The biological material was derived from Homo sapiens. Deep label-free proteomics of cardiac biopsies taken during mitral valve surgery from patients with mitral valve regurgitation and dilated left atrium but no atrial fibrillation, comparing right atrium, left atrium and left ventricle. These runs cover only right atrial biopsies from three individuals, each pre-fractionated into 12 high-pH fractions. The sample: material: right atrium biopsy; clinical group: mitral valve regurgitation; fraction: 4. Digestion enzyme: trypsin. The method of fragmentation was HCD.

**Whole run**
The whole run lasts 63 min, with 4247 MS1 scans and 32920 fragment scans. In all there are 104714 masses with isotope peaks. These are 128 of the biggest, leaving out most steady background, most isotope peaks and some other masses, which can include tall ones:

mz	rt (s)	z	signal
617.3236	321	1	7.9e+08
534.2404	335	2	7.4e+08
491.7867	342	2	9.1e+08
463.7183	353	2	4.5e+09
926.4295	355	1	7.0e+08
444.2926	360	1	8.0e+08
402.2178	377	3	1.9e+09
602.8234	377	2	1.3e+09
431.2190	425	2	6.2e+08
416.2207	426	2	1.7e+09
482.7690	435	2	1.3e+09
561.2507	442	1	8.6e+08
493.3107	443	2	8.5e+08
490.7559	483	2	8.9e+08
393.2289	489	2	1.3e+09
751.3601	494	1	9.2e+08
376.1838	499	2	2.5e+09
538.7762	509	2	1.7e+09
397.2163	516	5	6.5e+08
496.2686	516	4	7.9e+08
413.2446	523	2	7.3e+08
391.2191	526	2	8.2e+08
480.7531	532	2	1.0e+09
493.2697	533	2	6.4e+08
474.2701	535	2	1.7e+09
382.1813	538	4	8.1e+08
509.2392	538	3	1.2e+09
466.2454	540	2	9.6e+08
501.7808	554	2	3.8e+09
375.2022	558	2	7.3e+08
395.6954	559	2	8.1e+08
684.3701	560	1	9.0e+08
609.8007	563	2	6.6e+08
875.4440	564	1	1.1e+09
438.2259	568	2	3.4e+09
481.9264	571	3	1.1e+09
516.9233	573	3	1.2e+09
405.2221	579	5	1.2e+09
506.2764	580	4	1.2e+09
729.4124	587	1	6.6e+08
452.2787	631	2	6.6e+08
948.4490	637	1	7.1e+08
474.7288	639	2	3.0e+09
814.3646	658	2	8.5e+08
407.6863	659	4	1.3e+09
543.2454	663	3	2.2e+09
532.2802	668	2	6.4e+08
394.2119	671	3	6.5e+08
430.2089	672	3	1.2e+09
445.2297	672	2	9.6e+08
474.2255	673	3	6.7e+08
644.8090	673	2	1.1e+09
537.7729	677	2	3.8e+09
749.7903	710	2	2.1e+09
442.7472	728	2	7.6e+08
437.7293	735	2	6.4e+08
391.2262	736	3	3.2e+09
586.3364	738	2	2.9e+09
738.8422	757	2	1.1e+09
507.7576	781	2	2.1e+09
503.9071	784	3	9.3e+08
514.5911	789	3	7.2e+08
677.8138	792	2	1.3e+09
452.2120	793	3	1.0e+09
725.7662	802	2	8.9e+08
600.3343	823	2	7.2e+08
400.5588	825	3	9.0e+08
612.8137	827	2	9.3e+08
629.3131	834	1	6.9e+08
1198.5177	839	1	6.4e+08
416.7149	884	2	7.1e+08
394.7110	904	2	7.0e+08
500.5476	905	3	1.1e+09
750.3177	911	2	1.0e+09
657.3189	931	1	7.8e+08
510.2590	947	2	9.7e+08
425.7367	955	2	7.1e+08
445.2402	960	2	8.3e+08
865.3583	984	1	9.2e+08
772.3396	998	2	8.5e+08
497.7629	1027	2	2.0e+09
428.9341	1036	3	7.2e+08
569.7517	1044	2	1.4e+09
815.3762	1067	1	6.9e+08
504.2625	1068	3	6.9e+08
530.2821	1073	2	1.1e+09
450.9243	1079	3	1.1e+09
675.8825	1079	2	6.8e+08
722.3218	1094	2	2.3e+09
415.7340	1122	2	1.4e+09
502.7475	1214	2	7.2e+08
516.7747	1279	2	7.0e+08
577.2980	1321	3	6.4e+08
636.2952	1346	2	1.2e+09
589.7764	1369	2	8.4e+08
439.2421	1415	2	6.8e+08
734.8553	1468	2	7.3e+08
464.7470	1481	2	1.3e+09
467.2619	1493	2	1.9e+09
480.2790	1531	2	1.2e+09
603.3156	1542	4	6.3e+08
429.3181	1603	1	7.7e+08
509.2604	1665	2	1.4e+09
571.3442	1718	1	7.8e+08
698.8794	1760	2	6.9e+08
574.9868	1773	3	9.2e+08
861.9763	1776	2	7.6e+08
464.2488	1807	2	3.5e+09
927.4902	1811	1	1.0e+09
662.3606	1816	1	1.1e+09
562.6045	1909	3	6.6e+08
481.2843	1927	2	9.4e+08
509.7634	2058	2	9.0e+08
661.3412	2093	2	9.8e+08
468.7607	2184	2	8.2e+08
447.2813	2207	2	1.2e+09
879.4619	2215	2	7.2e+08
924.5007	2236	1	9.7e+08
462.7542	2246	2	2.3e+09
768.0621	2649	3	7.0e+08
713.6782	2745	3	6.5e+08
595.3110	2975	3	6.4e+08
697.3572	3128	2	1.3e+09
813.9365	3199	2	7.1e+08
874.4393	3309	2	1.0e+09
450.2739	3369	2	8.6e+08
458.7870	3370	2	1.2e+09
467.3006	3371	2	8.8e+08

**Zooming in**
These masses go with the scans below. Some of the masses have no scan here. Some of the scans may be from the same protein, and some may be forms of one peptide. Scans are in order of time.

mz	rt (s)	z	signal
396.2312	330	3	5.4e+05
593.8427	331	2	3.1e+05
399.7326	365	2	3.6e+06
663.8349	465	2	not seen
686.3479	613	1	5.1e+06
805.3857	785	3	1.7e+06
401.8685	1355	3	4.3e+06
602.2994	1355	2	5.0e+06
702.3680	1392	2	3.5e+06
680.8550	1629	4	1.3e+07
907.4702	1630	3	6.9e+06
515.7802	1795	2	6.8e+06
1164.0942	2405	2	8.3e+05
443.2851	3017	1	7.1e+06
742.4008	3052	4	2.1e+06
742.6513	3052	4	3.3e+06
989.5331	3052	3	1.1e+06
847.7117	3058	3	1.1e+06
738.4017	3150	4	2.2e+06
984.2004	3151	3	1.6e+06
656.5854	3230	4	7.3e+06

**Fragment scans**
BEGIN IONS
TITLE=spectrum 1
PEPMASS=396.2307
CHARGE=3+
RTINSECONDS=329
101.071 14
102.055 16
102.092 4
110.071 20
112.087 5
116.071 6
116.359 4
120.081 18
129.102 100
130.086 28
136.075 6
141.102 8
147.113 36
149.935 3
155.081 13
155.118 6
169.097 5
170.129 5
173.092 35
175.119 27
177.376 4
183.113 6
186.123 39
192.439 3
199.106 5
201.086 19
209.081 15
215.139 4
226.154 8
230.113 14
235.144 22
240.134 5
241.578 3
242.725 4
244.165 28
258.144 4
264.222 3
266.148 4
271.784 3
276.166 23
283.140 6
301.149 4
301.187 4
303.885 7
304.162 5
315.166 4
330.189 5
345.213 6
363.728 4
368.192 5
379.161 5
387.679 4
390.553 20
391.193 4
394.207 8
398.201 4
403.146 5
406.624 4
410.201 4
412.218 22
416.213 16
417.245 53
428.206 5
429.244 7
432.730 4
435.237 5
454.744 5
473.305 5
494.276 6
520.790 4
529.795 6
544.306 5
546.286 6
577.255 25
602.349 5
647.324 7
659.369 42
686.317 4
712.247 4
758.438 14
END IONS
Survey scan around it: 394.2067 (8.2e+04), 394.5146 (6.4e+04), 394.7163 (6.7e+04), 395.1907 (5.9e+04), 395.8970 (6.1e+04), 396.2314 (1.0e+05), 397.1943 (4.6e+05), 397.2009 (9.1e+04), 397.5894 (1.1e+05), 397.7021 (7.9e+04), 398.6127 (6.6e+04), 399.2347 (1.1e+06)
ID: KATQVGEKTPK (very strong)
Labelled peaks:
101.071 → immonium Q
102.055 → immonium E
129.102 → y1-H2O
130.086 → y1-NH3
147.113 → y1
183.113 → b2-NH3
226.154 → y2-H2O
244.165 → y2
283.140 → ATQ-H2O internal
301.149 → ATQ internal
301.187 → b3
315.166 → GEK internal
330.189 → y6(2+)
345.213 → y3
390.553 → precursor-NH3(3+)
412.218 → b4-NH3
416.213 → GEKT internal
429.244 → b4
435.237 → y8-NH3(2+)
473.305 → y4
494.276 → y9(2+)
520.790 → b10(2+)
529.795 → y10(2+)
602.349 → y5
659.369 → y6
758.438 → y7

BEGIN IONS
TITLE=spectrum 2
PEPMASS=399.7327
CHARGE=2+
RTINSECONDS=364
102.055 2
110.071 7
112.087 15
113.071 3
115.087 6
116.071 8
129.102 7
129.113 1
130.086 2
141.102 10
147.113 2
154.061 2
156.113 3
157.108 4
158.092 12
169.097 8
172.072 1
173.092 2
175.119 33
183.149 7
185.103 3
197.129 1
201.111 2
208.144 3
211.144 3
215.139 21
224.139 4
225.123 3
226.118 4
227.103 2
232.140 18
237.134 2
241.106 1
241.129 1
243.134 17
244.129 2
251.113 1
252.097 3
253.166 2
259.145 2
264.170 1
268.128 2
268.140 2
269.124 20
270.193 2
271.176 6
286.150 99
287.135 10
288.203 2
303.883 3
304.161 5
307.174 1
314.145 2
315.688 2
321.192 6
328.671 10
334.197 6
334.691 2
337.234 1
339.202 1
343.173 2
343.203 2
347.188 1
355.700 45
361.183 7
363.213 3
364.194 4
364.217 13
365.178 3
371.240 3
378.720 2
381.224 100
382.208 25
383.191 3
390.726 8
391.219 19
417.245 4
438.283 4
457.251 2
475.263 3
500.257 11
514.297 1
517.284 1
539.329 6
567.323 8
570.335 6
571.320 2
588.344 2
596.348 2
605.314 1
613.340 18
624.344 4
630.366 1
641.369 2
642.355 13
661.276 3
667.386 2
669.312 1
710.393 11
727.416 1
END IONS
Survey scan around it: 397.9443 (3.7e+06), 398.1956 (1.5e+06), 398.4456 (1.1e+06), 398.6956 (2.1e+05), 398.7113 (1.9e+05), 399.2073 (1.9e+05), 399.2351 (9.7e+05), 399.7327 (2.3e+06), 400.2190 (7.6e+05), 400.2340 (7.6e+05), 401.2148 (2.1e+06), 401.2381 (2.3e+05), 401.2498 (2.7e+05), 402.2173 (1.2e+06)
ID: APIREGR (very strong)
Labelled peaks:
102.055 → immonium E
112.087 → immonium R-NH3
129.113 → immonium R
141.102 → a2
157.108 → y1-H2O
158.092 → y1-NH3
169.097 → b2
175.119 → y1
232.140 → y2
259.145 → y4(2+)
264.170 → b3-H2O
304.161 → b6-NH3(2+)
307.174 → y5-NH3(2+)
315.688 → y5(2+)
343.173 → y3-H2O
355.700 → y6-NH3(2+)
361.183 → y3
364.217 → y6(2+)
390.726 → precursor-H2O(2+)
391.219 → precursor-NH3(2+)
438.283 → b4
500.257 → y4-NH3
517.284 → y4
539.329 → a5
567.323 → b5
596.348 → a6
613.340 → y5-NH3
624.344 → b6
630.366 → y5
710.393 → y6-NH3
727.416 → y6

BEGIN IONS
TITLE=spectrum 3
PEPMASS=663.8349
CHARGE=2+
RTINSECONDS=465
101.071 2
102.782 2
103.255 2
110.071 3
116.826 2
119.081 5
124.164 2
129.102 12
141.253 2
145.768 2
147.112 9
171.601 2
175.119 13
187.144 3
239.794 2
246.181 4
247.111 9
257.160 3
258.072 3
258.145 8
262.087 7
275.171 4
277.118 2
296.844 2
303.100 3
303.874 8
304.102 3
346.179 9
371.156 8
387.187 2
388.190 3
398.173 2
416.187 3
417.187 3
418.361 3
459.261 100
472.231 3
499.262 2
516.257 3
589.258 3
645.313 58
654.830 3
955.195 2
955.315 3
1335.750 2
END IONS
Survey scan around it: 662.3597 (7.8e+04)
ID: no reliable match

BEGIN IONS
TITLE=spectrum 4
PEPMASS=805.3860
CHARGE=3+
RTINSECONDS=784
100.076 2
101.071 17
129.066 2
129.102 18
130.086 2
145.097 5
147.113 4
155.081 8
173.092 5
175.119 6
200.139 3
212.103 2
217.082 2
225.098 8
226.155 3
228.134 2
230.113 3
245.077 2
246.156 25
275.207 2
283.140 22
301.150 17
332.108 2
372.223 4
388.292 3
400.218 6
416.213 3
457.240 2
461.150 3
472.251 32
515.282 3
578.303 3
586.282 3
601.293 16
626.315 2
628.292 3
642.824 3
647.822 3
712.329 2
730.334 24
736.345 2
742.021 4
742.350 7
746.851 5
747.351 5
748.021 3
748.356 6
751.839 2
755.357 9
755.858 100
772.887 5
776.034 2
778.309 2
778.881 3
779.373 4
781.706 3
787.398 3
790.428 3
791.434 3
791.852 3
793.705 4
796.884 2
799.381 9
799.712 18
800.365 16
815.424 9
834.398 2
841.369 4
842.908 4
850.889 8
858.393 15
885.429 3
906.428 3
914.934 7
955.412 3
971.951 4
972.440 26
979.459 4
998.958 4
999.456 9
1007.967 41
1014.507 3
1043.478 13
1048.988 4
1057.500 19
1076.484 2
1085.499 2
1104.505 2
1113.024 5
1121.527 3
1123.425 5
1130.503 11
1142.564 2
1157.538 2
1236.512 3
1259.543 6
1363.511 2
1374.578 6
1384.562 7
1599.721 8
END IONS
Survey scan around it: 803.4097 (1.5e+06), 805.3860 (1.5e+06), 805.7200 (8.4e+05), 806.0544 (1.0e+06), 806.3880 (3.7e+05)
ID: ATQVGEKTPKDESANQEEPEAR (very strong)
Labelled peaks:
101.071 → immonium Q
145.097 → a2
155.081 → b2-H2O
173.092 → b2
175.119 → y1
200.139 → QV-CO internal
212.103 → TQ-H2O internal
217.082 → ES internal
226.155 → PK internal
228.134 → QV internal
230.113 → TQ internal
245.077 → DE internal
246.156 → y2
283.140 → b3-H2O
301.150 → b3
332.108 → DES internal
372.223 → a4
400.218 → b4
416.213 → GEKT internal
457.240 → b5
472.251 → y4
578.303 → b11(2+)
586.282 → b6
601.293 → y5
628.292 → PKDESA internal
642.824 → b12(2+)
712.329 → y6-H2O
730.334 → y6
748.021 → y20(3+)
748.356 → y20(3+) M+1
751.839 → y13(2+)
778.881 → b15(2+)
781.706 → y21(3+)
791.852 → y14-NH3(2+)
799.381 → precursor-H2O(3+)
799.712 → precursor-NH3(3+)
800.365 → y14(2+)
815.424 → b8
834.398 → b16-NH3(2+)
841.369 → y7-NH3
842.908 → b16(2+)
850.889 → y15(2+)
858.393 → y7
906.428 → y16-NH3(2+)
914.934 → y16(2+)
955.412 → y8-NH3
971.951 → b18(2+)
972.440 → y8
979.459 → y17(2+)
998.958 → y18-H2O(2+)
999.456 → y18-NH3(2+)
1007.967 → y18(2+)
1043.478 → y9
1048.988 → y19-NH3(2+)
1057.500 → y19(2+)
1076.484 → b20-NH3(2+)
1113.024 → y20-NH3(2+)
1121.527 → y20(2+)
1130.503 → y10
1259.543 → y11
1374.578 → y12
1599.721 → y14

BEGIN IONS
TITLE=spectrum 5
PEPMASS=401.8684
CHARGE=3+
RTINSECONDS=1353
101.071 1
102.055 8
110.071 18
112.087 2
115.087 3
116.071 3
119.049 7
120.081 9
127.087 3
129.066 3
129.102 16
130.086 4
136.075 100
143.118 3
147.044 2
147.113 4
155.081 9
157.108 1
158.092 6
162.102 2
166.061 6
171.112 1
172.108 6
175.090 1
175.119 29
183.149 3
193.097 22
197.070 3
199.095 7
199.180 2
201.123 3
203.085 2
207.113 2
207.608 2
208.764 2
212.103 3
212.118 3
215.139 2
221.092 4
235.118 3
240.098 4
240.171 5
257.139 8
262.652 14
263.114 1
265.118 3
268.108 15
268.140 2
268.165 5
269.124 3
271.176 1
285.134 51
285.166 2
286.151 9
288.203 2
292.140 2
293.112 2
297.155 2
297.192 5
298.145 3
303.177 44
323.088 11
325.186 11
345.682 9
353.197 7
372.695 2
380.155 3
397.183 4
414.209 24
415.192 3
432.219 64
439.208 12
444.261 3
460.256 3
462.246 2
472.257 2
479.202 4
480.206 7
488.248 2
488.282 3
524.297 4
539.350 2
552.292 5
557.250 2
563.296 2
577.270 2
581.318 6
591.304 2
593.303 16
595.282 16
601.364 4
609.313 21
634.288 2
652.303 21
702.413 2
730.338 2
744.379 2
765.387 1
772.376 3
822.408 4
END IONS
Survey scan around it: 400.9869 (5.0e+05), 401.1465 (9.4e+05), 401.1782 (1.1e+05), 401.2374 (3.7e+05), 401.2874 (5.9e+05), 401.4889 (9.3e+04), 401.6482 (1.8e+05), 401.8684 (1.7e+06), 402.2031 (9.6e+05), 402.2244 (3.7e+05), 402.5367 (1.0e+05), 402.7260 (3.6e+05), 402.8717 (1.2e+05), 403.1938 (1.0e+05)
ID: FHPGLGYEQR (very strong)
Labelled peaks:
101.071 → immonium Q
102.055 → immonium E
110.071 → immonium H
112.087 → immonium R-NH3
120.081 → immonium F
127.087 → PG-CO internal
136.075 → immonium Y
143.118 → GL-CO internal
155.081 → PG internal
157.108 → y1-H2O
158.092 → y1-NH3
171.112 → GL internal
175.119 → y1
193.097 → GY-CO internal
207.608 → y3-H2O(2+)
221.092 → GY internal
235.118 → HP internal
257.139 → a2
265.118 → YE-CO internal
268.165 → PGL internal
285.134 → b2
285.166 → y2-H2O
286.151 → y2-NH3
292.140 → HPG internal
293.112 → YE internal
298.145 → y4(2+)
303.177 → y2
325.186 → PGLG internal
414.209 → y3-H2O
415.192 → y3-NH3
432.219 → y3
439.208 → b4
488.248 → PGLGY internal
524.297 → a5
552.292 → b5
577.270 → y4-H2O
581.318 → a6
591.304 → b6-H2O
595.282 → y4
609.313 → b6
634.288 → y5-H2O
652.303 → y5
744.379 → a7
765.387 → y6
772.376 → b7
822.408 → y7

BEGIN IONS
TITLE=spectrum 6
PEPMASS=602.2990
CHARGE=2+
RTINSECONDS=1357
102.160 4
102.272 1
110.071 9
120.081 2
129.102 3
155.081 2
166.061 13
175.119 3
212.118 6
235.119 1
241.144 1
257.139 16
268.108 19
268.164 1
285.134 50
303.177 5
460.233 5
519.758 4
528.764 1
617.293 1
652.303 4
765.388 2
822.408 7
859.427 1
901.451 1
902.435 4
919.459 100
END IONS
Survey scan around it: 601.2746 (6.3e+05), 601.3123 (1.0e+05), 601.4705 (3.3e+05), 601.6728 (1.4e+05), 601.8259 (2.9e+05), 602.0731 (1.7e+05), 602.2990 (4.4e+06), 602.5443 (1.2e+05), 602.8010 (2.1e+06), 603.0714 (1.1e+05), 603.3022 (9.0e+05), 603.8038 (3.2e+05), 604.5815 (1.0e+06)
Same neutral mass as scan 5, at another charge and at about the same time. Recurring here: that scan's b2, y1, y2, y5, y6 and y7.
ID: FHPGLGYEQR (very strong)
Labelled peaks:
110.071 → immonium H
120.081 → immonium F
155.081 → PG internal
175.119 → y1
235.119 → HP internal
257.139 → a2
268.164 → PGL internal
285.134 → b2
303.177 → y2
460.233 → y8(2+)
519.758 → y9-H2O(2+)
528.764 → y9(2+)
617.293 → PGLGYE internal
652.303 → y5
765.388 → y6
822.408 → y7
901.451 → y8-H2O
902.435 → y8-NH3
919.459 → y8

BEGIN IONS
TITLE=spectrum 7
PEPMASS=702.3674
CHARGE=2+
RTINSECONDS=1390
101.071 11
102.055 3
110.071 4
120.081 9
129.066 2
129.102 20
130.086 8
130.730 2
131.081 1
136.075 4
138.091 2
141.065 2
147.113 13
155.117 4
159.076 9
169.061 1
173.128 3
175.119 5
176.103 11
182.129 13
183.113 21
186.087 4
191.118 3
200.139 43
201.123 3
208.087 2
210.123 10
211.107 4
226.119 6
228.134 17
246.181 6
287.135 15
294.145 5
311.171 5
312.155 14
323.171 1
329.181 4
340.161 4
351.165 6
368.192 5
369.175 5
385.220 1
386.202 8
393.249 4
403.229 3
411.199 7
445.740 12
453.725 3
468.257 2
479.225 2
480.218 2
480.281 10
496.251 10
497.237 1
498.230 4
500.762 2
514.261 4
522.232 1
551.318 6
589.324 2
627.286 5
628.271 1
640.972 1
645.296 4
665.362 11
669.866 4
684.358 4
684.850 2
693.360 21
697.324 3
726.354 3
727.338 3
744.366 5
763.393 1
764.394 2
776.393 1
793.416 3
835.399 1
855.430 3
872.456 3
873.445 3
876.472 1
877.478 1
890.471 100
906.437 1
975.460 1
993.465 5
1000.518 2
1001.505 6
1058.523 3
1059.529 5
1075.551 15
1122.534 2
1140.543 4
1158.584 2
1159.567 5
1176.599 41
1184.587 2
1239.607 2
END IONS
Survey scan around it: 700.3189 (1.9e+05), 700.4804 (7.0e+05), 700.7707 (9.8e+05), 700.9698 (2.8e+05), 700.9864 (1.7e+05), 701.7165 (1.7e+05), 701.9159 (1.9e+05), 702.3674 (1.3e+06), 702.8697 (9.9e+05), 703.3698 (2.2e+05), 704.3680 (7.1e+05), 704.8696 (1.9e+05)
ID: QVTGQPQNASFVK (very strong)
Labelled peaks:
101.071 → a1
120.081 → immonium F
129.102 → y1-H2O
130.086 → y1-NH3
131.081 → TG-CO internal
141.065 → TG-H2O internal
147.113 → y1
159.076 → TG internal
173.128 → VT-CO internal
183.113 → VT-H2O internal
186.087 → GQ internal
200.139 → a2
201.123 → VT internal
210.123 → b2-H2O
211.107 → b2-NH3
226.119 → QP internal
228.134 → b2
246.181 → y2
287.135 → TGQ internal
311.171 → b3-H2O
312.155 → b3-NH3
329.181 → b3
340.161 → PQN internal
368.192 → b4-H2O
369.175 → b4-NH3
386.202 → b4
393.249 → y3
411.199 → GQPQ internal
445.740 → y8(2+)
480.281 → y4
496.251 → b5-H2O
497.237 → b5-NH3
498.230 → PQNAS internal
500.762 → y9-H2O(2+)
514.261 → b5
551.318 → y5
645.296 → PQNASF internal
665.362 → y6
693.360 → precursor-H2O(2+)
776.393 → y7-NH3
793.416 → y7
835.399 → b8-H2O
872.456 → y8-H2O
873.445 → y8-NH3
890.471 → y8
906.437 → b9-H2O
993.465 → b10-H2O
1000.518 → y9-H2O
1001.505 → y9-NH3
1058.523 → y10-NH3
1075.551 → y10
1140.543 → b11-H2O
1158.584 → y11-H2O
1159.567 → y11-NH3
1176.599 → y11
1239.607 → b12-H2O

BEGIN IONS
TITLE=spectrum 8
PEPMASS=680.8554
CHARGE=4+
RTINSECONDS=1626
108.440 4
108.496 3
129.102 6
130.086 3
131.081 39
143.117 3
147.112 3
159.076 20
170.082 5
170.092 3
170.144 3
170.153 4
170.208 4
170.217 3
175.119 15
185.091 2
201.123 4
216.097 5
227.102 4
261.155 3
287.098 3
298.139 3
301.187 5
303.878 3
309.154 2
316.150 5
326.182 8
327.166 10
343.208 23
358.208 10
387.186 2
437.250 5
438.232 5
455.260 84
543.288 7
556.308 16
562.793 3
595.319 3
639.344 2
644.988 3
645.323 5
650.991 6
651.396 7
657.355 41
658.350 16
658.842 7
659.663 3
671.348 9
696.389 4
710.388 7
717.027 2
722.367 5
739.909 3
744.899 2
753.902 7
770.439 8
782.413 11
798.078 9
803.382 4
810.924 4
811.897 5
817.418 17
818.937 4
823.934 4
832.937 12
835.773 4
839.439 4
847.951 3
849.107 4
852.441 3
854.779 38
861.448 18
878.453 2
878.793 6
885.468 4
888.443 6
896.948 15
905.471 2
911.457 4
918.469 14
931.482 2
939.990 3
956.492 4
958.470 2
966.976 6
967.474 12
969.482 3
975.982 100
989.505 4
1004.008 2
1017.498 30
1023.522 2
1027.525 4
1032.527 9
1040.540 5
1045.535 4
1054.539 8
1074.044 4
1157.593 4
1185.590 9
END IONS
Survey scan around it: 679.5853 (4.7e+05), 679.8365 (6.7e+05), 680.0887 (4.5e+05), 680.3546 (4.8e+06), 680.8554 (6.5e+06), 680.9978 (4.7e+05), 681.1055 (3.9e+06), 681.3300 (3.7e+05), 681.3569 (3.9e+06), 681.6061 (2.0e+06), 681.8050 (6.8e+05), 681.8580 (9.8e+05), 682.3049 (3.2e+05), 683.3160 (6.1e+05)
ID: SAGIARPEEGRPVVSGTGNDITTPPNK (very strong)
Labelled peaks:
129.102 → y1-H2O
130.086 → y1-NH3
131.081 → y2(2+)
147.112 → y1
159.076 → b2
216.097 → b3
227.102 → PE internal
261.155 → y2
287.098 → GND internal
309.154 → PPN internal
358.208 → y3
437.250 → y4-H2O
438.232 → y4-NH3
455.260 → y4
556.308 → y5
562.793 → b11(2+)
639.344 → y6-H2O
650.991 → b20(3+)
657.355 → y6
710.388 → b14(2+)
722.367 → b22(3+)
744.899 → b15-H2O(2+)
753.902 → b15(2+)
770.439 → y7
782.413 → b8
798.078 → y23(3+)
823.934 → b17-H2O(2+)
832.937 → b17(2+)
835.773 → y24(3+)
852.441 → b18-H2O(2+)
854.779 → y25(3+)
861.448 → b18(2+)
878.453 → y26(3+)
878.793 → y26(3+) M+1
885.468 → y8
905.471 → y18(2+)
911.457 → b9
918.469 → b19(2+)
966.976 → b20-H2O(2+)
967.474 → b20-NH3(2+)
975.982 → b20(2+)
1023.522 → b21-H2O(2+)
1032.527 → b21(2+)
1074.044 → b22-H2O(2+)

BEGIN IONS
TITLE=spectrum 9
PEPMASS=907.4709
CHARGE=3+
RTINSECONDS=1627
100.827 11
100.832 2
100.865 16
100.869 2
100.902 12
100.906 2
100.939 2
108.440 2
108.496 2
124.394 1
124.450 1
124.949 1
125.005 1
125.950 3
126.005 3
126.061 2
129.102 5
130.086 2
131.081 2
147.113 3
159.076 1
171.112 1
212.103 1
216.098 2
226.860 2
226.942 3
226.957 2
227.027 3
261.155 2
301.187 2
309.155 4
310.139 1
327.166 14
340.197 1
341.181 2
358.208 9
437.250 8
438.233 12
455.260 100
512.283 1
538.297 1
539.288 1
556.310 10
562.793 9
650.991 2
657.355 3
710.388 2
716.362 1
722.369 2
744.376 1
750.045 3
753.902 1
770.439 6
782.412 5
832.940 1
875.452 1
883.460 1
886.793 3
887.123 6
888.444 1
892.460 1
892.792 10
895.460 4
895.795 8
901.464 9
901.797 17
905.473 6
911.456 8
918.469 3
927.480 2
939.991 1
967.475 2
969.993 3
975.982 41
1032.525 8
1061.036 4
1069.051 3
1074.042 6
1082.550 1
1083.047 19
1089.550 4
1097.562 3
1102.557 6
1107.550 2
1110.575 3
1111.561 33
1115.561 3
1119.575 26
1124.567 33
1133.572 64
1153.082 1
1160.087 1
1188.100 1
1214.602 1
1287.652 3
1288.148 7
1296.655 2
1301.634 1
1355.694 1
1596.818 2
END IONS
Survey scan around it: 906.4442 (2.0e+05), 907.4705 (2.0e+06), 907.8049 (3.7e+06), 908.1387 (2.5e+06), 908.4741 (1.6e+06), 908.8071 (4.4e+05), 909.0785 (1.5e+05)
The same neutral mass as scan 8, at another charge and at about the same time. Shared peaks include that scan's y1, y2, y2(2+), y3, y4, y6, y7 and y18(2+).
ID: SAGIARPEEGRPVVSGTGNDITTPPNK (very strong)
Labelled peaks:
129.102 → y1-H2O
130.086 → y1-NH3
131.081 → y2(2+)
147.113 → y1
159.076 → b2
171.112 → GI internal
212.103 → PN internal
216.098 → b3
261.155 → y2
309.155 → PPN internal
340.197 → y3-H2O
341.181 → y3-NH3
358.208 → y3
437.250 → y4-H2O
438.233 → y4-NH3
455.260 → y4
538.297 → y5-H2O
539.288 → b6-NH3
562.793 → b11(2+)
657.355 → y6
710.388 → b14(2+)
753.902 → b15(2+)
770.439 → y7
782.412 → b8
832.940 → b17(2+)
883.460 → a9
901.464 → precursor-H2O(3+)
901.797 → precursor-NH3(3+)
905.473 → y18(2+)
911.456 → b9
918.469 → b19(2+)
967.475 → b20-NH3(2+)
969.993 → y19(2+)
975.982 → b20(2+)
1032.525 → b21(2+)
1074.042 → b22-H2O(2+)
1083.047 → b22(2+)
1107.550 → b11-NH3
1133.572 → b23(2+)
1188.100 → y23-NH3(2+)
1214.602 → y12
1287.652 → b26(2+)
1288.148 → b26(2+) M+1
1301.634 → y13
1596.818 → y16

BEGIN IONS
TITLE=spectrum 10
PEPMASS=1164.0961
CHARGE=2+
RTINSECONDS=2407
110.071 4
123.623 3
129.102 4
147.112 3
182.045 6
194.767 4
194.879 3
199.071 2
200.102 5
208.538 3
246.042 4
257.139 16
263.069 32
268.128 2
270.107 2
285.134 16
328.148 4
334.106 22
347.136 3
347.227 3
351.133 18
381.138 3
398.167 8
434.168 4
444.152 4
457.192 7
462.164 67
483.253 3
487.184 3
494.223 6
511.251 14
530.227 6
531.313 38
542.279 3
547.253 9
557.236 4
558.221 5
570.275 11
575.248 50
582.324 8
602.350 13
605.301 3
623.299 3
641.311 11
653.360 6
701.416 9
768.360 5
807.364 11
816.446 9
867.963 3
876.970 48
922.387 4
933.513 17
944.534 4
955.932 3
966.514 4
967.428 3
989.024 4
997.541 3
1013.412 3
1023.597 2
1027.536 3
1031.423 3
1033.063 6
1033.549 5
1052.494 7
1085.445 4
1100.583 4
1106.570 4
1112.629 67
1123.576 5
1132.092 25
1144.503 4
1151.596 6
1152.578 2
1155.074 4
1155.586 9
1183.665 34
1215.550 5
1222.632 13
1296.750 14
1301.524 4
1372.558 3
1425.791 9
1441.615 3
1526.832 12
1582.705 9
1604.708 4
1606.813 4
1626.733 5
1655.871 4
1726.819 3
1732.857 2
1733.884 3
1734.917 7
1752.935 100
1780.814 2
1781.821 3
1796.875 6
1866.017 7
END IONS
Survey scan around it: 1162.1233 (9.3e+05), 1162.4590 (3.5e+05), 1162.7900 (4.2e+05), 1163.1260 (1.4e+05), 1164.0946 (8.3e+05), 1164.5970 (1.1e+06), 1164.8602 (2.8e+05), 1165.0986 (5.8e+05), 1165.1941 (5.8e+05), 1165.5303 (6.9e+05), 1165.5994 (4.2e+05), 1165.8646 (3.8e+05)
ID: DM[+15.9949]AQLPETEIAPAKDVAPSTVK (very strong)
Labelled peaks:
129.102 → y1-H2O
147.112 → y1
199.071 → b2-CH4SO
200.102 → AQ internal
263.069 → b2
270.107 → b3-CH4SO
328.148 → PET internal
334.106 → b3
347.136 → M[+15.9949]AQ internal
347.227 → y3
398.167 → b4-CH4SO
434.168 → a4
444.152 → b4-H2O
457.192 → PETE internal
462.164 → b4
511.251 → b5-CH4SO
531.313 → y5
547.253 → a5
557.236 → b5-H2O
558.221 → b5-NH3
570.275 → PETEI internal
575.248 → b5
582.324 → PAKDVA internal
602.350 → y6
641.311 → PETEIA internal
701.416 → y7
816.446 → y8
867.963 → y17-H2O(2+)
876.970 → y17(2+)
933.513 → y18(2+)
944.534 → y9
967.428 → b9-CH4SO
989.024 → y19-NH3(2+)
997.541 → y19(2+)
1013.412 → b9-H2O
1031.423 → b9
1033.063 → y20(2+)
1106.570 → y21(2+)
1112.629 → y11
1132.092 → precursor-CH4SO(2+)
1155.586 → precursor-NH3(2+)
1183.665 → y12
1215.550 → b11
1296.750 → y13
1425.791 → y14
1526.832 → y15
1655.871 → y16
1734.917 → y17-H2O
1752.935 → y17
1796.875 → b17
1866.017 → y18

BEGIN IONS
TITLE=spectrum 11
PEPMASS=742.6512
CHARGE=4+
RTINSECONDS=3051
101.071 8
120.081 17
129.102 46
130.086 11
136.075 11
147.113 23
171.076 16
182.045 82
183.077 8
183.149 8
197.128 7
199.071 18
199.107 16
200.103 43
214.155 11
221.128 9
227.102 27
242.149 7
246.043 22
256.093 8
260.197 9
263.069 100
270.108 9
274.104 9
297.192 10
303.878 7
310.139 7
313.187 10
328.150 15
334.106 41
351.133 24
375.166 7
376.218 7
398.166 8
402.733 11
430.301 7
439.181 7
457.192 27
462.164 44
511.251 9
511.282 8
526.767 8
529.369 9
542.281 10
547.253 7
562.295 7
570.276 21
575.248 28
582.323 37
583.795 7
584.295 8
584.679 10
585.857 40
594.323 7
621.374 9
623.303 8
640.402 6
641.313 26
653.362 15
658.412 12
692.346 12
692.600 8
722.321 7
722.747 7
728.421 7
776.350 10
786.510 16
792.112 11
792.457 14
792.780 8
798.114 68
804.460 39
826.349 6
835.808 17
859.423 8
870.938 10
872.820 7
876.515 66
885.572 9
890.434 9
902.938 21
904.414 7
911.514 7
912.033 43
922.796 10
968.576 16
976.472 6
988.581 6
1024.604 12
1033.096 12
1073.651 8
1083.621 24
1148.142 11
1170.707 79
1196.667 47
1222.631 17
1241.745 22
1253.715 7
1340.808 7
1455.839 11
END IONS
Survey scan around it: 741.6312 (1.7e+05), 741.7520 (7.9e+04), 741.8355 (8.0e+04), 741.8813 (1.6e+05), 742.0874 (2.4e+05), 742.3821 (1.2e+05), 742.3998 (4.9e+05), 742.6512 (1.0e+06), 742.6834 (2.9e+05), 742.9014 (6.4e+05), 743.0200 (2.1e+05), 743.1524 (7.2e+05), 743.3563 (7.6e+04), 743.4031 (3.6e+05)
ID: DM[+15.9949]AQLPETEIAPAKDVAPSTVKEVGLLK selected as M+1 (very strong)
Labelled peaks:
101.071 → immonium Q
129.102 → y1-H2O
130.086 → y1-NH3
147.113 → y1
199.071 → b2-CH4SO
199.107 → PE-CO internal
200.103 → AQ internal
214.155 → QL-CO internal
227.102 → PE internal
242.149 → QL internal
260.197 → y2
263.069 → b2
270.108 → b3-CH4SO
297.192 → PAK internal
310.139 → PET-H2O internal
313.187 → AQL internal
328.150 → PET internal
334.106 → b3
398.166 → b4-CH4SO
430.301 → y4
457.192 → PETE internal
462.164 → b4
511.251 → b5-CH4SO
529.369 → y5
547.253 → a5
570.276 → PETEI internal
575.248 → b5
582.323 → PAKDVA internal
584.679 → y17(3+)
585.857 → y11(2+)
621.374 → y12(2+)
640.402 → y6-H2O
641.313 → PETEIA internal
658.412 → y6
722.747 → y21(3+)
728.421 → y14(2+)
786.510 → y7
798.114 → y23(3+)
835.808 → y24(3+)
876.515 → y17(2+)
885.572 → y8
912.033 → y18(2+)
968.576 → y19(2+)
1033.096 → y20(2+)
1073.651 → y10
1083.621 → y21(2+)
1148.142 → y22(2+)
1170.707 → y11
1196.667 → y23(2+)
1241.745 → y12
1340.808 → y13
1455.839 → y14

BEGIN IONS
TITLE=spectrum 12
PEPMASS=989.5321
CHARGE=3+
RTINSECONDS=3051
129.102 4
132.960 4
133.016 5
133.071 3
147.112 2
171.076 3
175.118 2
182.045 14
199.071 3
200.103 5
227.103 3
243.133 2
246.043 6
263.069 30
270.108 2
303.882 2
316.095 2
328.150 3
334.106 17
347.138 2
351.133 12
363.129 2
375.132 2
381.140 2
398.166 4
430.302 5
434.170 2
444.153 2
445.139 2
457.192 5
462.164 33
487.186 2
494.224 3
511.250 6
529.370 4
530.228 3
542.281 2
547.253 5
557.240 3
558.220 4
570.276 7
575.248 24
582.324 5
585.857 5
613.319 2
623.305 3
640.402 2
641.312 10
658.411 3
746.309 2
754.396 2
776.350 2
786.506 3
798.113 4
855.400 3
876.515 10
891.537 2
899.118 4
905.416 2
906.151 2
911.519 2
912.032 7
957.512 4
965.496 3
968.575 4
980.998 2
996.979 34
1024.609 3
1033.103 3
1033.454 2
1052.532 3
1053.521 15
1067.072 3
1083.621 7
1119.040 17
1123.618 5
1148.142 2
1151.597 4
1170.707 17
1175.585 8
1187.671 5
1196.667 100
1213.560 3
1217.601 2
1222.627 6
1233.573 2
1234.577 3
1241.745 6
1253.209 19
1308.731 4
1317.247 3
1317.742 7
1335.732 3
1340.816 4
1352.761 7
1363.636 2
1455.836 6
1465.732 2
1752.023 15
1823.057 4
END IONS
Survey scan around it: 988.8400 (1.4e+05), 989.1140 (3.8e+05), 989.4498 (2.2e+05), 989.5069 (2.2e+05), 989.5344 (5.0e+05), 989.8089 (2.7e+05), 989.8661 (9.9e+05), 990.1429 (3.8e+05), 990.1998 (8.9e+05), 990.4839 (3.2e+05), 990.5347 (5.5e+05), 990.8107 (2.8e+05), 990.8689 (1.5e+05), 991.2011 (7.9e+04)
Compared with scan 10, the neutral mass is about 639.40 Da heavier. Recurring here: scan 10's b2, b3, b4, b5 and y1. Shifted by that mass: that scan's y5 to 1170.707 (y11 here), y6 to 1241.745 (y12 here), y7 to 1340.816 (y13 here), y8 to 1455.836 (y14 here), y11 to 1752.023 (y17 here).
ID: DM[+15.9949]AQLPETEIAPAKDVAPSTVKEVGLLK (very strong)
Labelled peaks:
129.102 → y1-H2O
147.112 → y1
199.071 → b2-CH4SO
200.103 → AQ internal
227.103 → PE internal
243.133 → EI internal
263.069 → b2
270.108 → b3-CH4SO
316.095 → b3-H2O
328.150 → PET internal
334.106 → b3
347.138 → M[+15.9949]AQ internal
398.166 → b4-CH4SO
430.302 → y4
434.170 → a4
444.153 → b4-H2O
445.139 → b4-NH3
457.192 → PETE internal
462.164 → b4
511.250 → b5-CH4SO
529.370 → y5
547.253 → a5
557.240 → b5-H2O
558.220 → b5-NH3
570.276 → PETEI internal
575.248 → b5
582.324 → PAKDVA internal
585.857 → y11(2+)
640.402 → y6-H2O
641.312 → PETEIA internal
658.411 → y6
786.506 → y7
876.515 → y17(2+)
912.032 → y18(2+)
968.575 → y19(2+)
1033.103 → y20(2+)
1083.621 → y21(2+)
1148.142 → y22(2+)
1170.707 → y11
1187.671 → y23-H2O(2+)
1196.667 → y23(2+)
1241.745 → y12
1253.209 → y24(2+)
1308.731 → y25-NH3(2+)
1317.247 → y25(2+)
1317.742 → y25(2+) M+1
1340.816 → y13
1352.761 → y26(2+)
1455.836 → y14
1752.023 → y17
1823.057 → y18

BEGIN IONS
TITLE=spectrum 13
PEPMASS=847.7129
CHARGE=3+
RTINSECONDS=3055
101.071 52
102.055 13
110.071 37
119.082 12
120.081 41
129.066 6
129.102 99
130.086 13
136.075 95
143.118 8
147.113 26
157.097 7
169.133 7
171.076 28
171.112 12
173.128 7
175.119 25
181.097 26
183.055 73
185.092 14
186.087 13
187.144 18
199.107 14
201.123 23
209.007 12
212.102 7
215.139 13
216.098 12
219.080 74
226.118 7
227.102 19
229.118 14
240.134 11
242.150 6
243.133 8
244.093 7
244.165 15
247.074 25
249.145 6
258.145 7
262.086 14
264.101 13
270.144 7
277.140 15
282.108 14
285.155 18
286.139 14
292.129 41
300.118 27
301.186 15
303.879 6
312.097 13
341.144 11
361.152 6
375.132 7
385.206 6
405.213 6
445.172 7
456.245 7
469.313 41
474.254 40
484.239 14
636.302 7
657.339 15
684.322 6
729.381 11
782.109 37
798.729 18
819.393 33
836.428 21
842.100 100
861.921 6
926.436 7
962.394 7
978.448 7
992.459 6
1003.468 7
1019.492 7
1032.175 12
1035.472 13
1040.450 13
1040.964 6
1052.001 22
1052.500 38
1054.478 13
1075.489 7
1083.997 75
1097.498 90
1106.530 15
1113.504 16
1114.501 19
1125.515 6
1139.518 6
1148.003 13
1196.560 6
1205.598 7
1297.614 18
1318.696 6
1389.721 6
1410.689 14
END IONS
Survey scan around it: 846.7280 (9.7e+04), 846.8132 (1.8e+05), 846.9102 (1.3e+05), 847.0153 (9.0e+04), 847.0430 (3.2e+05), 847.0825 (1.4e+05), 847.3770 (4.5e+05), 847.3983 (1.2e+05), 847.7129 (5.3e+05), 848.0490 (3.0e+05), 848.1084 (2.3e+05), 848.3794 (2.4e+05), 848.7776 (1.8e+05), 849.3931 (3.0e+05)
ID: DMQPSMESDMALVKDM[+15.9949]ELPTEK (very strong)
Labelled peaks:
101.071 → immonium Q
102.055 → immonium E
129.102 → y1-H2O
130.086 → y1-NH3
147.113 → y1
219.080 → a2
229.118 → y4-NH3(2+)
247.074 → b2
258.145 → y2-H2O
375.132 → b3
456.245 → y4-H2O
474.254 → y4
861.921 → y15(2+)
926.436 → y16(2+)
978.448 → y8
1003.468 → y18-CH4SO(2+)
1035.472 → y18(2+)
1052.001 → y19-CH4SO(2+)
1052.500 → y19-CH4SO(2+) M+1
1075.489 → y19-NH3(2+)
1083.997 → y19(2+)
1106.530 → y9
1139.518 → y20-NH3(2+)
1205.598 → y10
1318.696 → y11
1389.721 → y12

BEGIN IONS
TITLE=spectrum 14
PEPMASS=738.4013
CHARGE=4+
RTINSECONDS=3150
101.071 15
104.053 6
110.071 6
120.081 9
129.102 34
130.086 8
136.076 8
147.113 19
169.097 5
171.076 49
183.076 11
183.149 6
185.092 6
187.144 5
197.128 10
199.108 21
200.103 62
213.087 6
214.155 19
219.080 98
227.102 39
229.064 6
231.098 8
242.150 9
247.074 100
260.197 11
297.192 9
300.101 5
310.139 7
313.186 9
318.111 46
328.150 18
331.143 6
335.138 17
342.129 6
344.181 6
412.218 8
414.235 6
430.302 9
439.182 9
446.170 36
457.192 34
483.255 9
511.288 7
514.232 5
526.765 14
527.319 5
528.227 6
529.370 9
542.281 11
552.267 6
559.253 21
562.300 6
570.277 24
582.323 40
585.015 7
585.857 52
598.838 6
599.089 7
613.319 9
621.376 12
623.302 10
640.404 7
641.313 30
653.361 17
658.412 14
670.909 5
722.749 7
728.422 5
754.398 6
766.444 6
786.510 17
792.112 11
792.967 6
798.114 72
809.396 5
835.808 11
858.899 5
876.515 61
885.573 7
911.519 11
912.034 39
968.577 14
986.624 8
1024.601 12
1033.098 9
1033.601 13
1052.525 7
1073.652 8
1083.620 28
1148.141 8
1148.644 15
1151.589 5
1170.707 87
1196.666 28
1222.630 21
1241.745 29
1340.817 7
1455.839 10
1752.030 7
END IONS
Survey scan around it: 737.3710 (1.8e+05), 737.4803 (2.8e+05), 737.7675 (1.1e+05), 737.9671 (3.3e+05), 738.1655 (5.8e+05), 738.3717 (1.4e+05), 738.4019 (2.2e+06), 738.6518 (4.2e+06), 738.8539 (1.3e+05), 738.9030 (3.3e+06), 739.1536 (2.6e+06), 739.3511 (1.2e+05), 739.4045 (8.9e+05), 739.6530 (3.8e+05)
Relative to scan 12, the neutral mass is about 16.00 Da lighter. Recurring here: scan 12's y17, y17(2+), y18(2+), y19(2+), y20(2+), y21(2+), y22(2+) and y23(2+). Moved by the same mass: that scan's b2 to 247.074, b3 to 318.111, b4 to 446.170, b5 to 559.253.
ID: DMAQLPETEIAPAKDVAPSTVKEVGLLK (very strong)
Labelled peaks:
101.071 → immonium Q
104.053 → immonium M
129.102 → y1-H2O
130.086 → y1-NH3
147.113 → y1
169.097 → AP internal
185.092 → PS internal
187.144 → y3(2+)
199.108 → PE-CO internal
200.103 → AQ internal
213.087 → ET-H2O internal
214.155 → QL-CO internal
219.080 → a2
227.102 → PE internal
229.064 → b2-H2O
231.098 → ET internal
242.150 → QL internal
247.074 → b2
260.197 → y2
297.192 → PAK internal
300.101 → b3-H2O
310.139 → PET-H2O internal
313.186 → AQL internal
318.111 → b3
328.150 → PET internal
331.143 → MAQ internal
344.181 → TEI internal
412.218 → PAKD internal
414.235 → AKDV internal
430.302 → y4
446.170 → b4
457.192 → PETE internal
511.288 → PAKDV internal
529.370 → y5
559.253 → b5
570.277 → PETEI internal
582.323 → PAKDVA internal
585.857 → y11(2+)
621.376 → y12(2+)
640.404 → y6-H2O
641.313 → PETEIA internal
658.412 → y6
670.909 → y13(2+)
722.749 → y21(3+)
728.422 → y14(2+)
786.510 → y7
798.114 → y23(3+)
835.808 → y24(3+)
876.515 → y17(2+)
885.573 → y8
912.034 → y18(2+)
968.577 → y19(2+)
986.624 → y9
1033.098 → y20(2+)
1033.601 → y20(2+) M+1
1073.652 → y10
1083.620 → y21(2+)
1148.141 → y22(2+)
1148.644 → y22(2+) M+1
1170.707 → y11
1196.666 → y23(2+)
1241.745 → y12
1340.817 → y13
1455.839 → y14
1752.030 → y17

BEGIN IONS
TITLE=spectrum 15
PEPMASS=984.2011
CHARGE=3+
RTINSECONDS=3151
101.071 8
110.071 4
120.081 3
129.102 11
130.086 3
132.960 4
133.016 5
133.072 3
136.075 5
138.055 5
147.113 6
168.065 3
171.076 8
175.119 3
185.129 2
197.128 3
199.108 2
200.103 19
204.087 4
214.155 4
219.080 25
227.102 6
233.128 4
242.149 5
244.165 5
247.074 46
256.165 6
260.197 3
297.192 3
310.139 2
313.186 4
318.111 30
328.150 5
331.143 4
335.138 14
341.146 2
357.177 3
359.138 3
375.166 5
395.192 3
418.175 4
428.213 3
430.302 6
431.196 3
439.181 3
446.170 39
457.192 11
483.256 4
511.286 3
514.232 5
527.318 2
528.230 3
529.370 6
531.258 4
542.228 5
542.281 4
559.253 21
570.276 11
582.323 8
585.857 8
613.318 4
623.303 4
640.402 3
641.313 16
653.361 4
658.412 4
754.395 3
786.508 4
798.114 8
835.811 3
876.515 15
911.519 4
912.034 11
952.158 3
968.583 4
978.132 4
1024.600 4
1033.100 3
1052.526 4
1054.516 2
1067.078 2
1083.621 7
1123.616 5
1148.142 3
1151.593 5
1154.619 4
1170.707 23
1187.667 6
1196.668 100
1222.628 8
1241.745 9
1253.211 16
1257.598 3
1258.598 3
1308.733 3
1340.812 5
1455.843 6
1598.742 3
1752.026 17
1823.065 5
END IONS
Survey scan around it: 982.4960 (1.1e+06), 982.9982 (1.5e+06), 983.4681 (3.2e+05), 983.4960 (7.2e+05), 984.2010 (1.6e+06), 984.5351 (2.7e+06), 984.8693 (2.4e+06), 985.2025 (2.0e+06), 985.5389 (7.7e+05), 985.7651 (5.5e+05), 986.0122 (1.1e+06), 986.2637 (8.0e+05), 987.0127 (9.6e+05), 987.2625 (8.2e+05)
The same neutral mass as scan 14, at another charge and at about the same time. The peaks in common include that scan's y17, y17(2+), y18(2+), y19(2+), y20(2+), y21(2+), y22(2+) and y23(2+).
ID: DMAQLPETEIAPAKDVAPSTVKEVGLLK (very strong)
Labelled peaks:
101.071 → immonium Q
129.102 → y1-H2O
130.086 → y1-NH3
147.113 → y1
185.129 → IA internal
199.108 → PE-CO internal
200.103 → AQ internal
214.155 → QL-CO internal
219.080 → a2
227.102 → PE internal
242.149 → QL internal
247.074 → b2
260.197 → y2
297.192 → PAK internal
310.139 → PET-H2O internal
313.186 → AQL internal
318.111 → b3
328.150 → PET internal
331.143 → MAQ internal
357.177 → APST internal
418.175 → a4
430.302 → y4
446.170 → b4
457.192 → PETE internal
511.286 → PAKDV internal
529.370 → y5
531.258 → a5
542.228 → b5-NH3
559.253 → b5
570.276 → PETEI internal
582.323 → PAKDVA internal
585.857 → y11(2+)
640.402 → y6-H2O
641.313 → PETEIA internal
658.412 → y6
786.508 → y7
876.515 → y17(2+)
912.034 → y18(2+)
968.583 → y19(2+)
1033.100 → y20(2+)
1083.621 → y21(2+)
1148.142 → y22(2+)
1170.707 → y11
1187.667 → y23-H2O(2+)
1196.668 → y23(2+)
1241.745 → y12
1253.211 → y24(2+)
1308.733 → y25-NH3(2+)
1340.812 → y13
1455.843 → y14
1752.026 → y17
1823.065 → y18

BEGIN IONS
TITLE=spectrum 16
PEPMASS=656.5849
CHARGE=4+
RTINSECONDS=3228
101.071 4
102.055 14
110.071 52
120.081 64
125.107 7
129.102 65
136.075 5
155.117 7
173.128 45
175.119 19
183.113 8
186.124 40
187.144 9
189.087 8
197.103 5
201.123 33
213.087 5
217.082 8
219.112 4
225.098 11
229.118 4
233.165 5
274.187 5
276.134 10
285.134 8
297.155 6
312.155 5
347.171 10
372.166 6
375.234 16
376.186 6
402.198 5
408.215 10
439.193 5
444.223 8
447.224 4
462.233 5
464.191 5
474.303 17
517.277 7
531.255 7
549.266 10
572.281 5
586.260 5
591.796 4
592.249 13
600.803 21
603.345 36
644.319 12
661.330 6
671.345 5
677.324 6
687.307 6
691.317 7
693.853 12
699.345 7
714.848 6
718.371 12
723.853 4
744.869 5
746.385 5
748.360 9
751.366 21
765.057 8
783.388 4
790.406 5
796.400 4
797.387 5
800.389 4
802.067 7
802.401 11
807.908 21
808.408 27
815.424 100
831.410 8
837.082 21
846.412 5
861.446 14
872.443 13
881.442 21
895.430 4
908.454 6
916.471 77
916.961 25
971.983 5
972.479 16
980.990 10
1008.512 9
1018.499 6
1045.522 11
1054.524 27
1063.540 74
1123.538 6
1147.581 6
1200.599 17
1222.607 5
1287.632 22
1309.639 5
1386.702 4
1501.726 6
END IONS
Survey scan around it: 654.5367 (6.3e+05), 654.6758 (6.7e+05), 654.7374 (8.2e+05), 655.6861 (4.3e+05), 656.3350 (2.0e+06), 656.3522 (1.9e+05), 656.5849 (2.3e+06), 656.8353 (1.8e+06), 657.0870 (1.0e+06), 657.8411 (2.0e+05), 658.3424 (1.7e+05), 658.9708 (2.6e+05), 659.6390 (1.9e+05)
ID: LSEGKFQAFLDVSHFTPDEVTVR selected as M+1 (very strong)
Labelled peaks:
101.071 → immonium Q
102.055 → immonium E
110.071 → immonium H
120.081 → immonium F
173.128 → a2
175.119 → y1
183.113 → b2-H2O
186.124 → GK internal
189.087 → SE-CO internal
197.103 → SH-CO internal
201.123 → b2
213.087 → PD internal
217.082 → SE internal
219.112 → AF internal
225.098 → SH internal
229.118 → LD internal
274.187 → y2
276.134 → FQ internal
285.134 → HF internal
312.155 → b3-H2O
347.171 → FQA internal
372.166 → SHF internal
375.234 → y3
376.186 → FLD internal
402.198 → SEGK internal
408.215 → y7(2+)
439.193 → DVSH internal
447.224 → AFLD internal
462.233 → EGKF internal
474.303 → y4
591.796 → y10-H2O(2+)
600.803 → y10(2+)
603.345 → y5
644.319 → y11(2+)
693.853 → y12(2+)
718.371 → y6
751.366 → y13(2+)
765.057 → y20(3+)
790.406 → b7
807.908 → y14(2+)
808.408 → y14(2+) M+1
815.424 → y7
837.082 → y22(3+)
861.446 → b8
872.443 → y15-H2O(2+)
881.442 → y15(2+)
908.454 → y16-NH3(2+)
916.471 → y8
916.961 → y16(2+)
971.983 → y17-H2O(2+)
972.479 → y17-NH3(2+)
980.990 → y17(2+)
1008.512 → b9
1045.522 → y9-H2O
1054.524 → y18(2+)
1063.540 → y9
1200.599 → y10
1287.632 → y11
1386.702 → y12
1501.726 → y13

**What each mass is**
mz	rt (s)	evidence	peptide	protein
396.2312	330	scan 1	KATQVGEKTPK	VASP
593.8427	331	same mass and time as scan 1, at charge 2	KATQVGEKTPK	VASP
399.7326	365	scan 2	APIREGR	TOR1AIP1
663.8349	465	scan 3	not assigned	-
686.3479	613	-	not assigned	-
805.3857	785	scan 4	ATQVGEKTPKDESANQEEPEAR	VASP
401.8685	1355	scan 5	FHPGLGYEQR	PTGFRN
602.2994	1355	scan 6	FHPGLGYEQR	PTGFRN
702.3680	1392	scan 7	QVTGQPQNASFVK	TOR1AIP1
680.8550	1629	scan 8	SAGIARPEEGRPVVSGTGNDITTPPNK	a variant or close relative of MAP4
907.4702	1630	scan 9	SAGIARPEEGRPVVSGTGNDITTPPNK	a variant or close relative of MAP4
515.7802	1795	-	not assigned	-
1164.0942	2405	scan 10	DM[+15.9949]AQLPETEIAPAKDVAPSTVK	MAP4
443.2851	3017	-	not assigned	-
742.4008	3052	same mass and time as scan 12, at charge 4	DM[+15.9949]AQLPETEIAPAKDVAPSTVKEVGLLK	MAP4
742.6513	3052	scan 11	DM[+15.9949]AQLPETEIAPAKDVAPSTVKEVGLLK selected as M+1	MAP4
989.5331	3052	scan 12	DM[+15.9949]AQLPETEIAPAKDVAPSTVKEVGLLK	MAP4
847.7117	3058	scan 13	DMQPSMESDMALVKDM[+15.9949]ELPTEK	MAP4
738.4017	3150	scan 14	DMAQLPETEIAPAKDVAPSTVKEVGLLK	MAP4
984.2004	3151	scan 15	DMAQLPETEIAPAKDVAPSTVKEVGLLK	MAP4
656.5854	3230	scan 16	LSEGKFQAFLDVSHFTPDEVTVR selected as M+1	HSPB2

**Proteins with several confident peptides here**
- Scans 1 and 4: 2 peptides of Vasodilator-stimulated phosphoprotein (VASP, P50552). These scans cover residues 276-298 of its 380 residues.
- Scans 2 and 7: 2 peptides of Torsin-1A-interacting protein 1 (TOR1AIP1, Q5JTV8). These scans cover residues 23-29 and 322-334 of its 583 residues.
- Scans 8, 9, 10, 11, 12, 13, 14 and 15: 4 peptides of Microtubule-associated protein 4 (MAP4, P27816) or of its close relatives.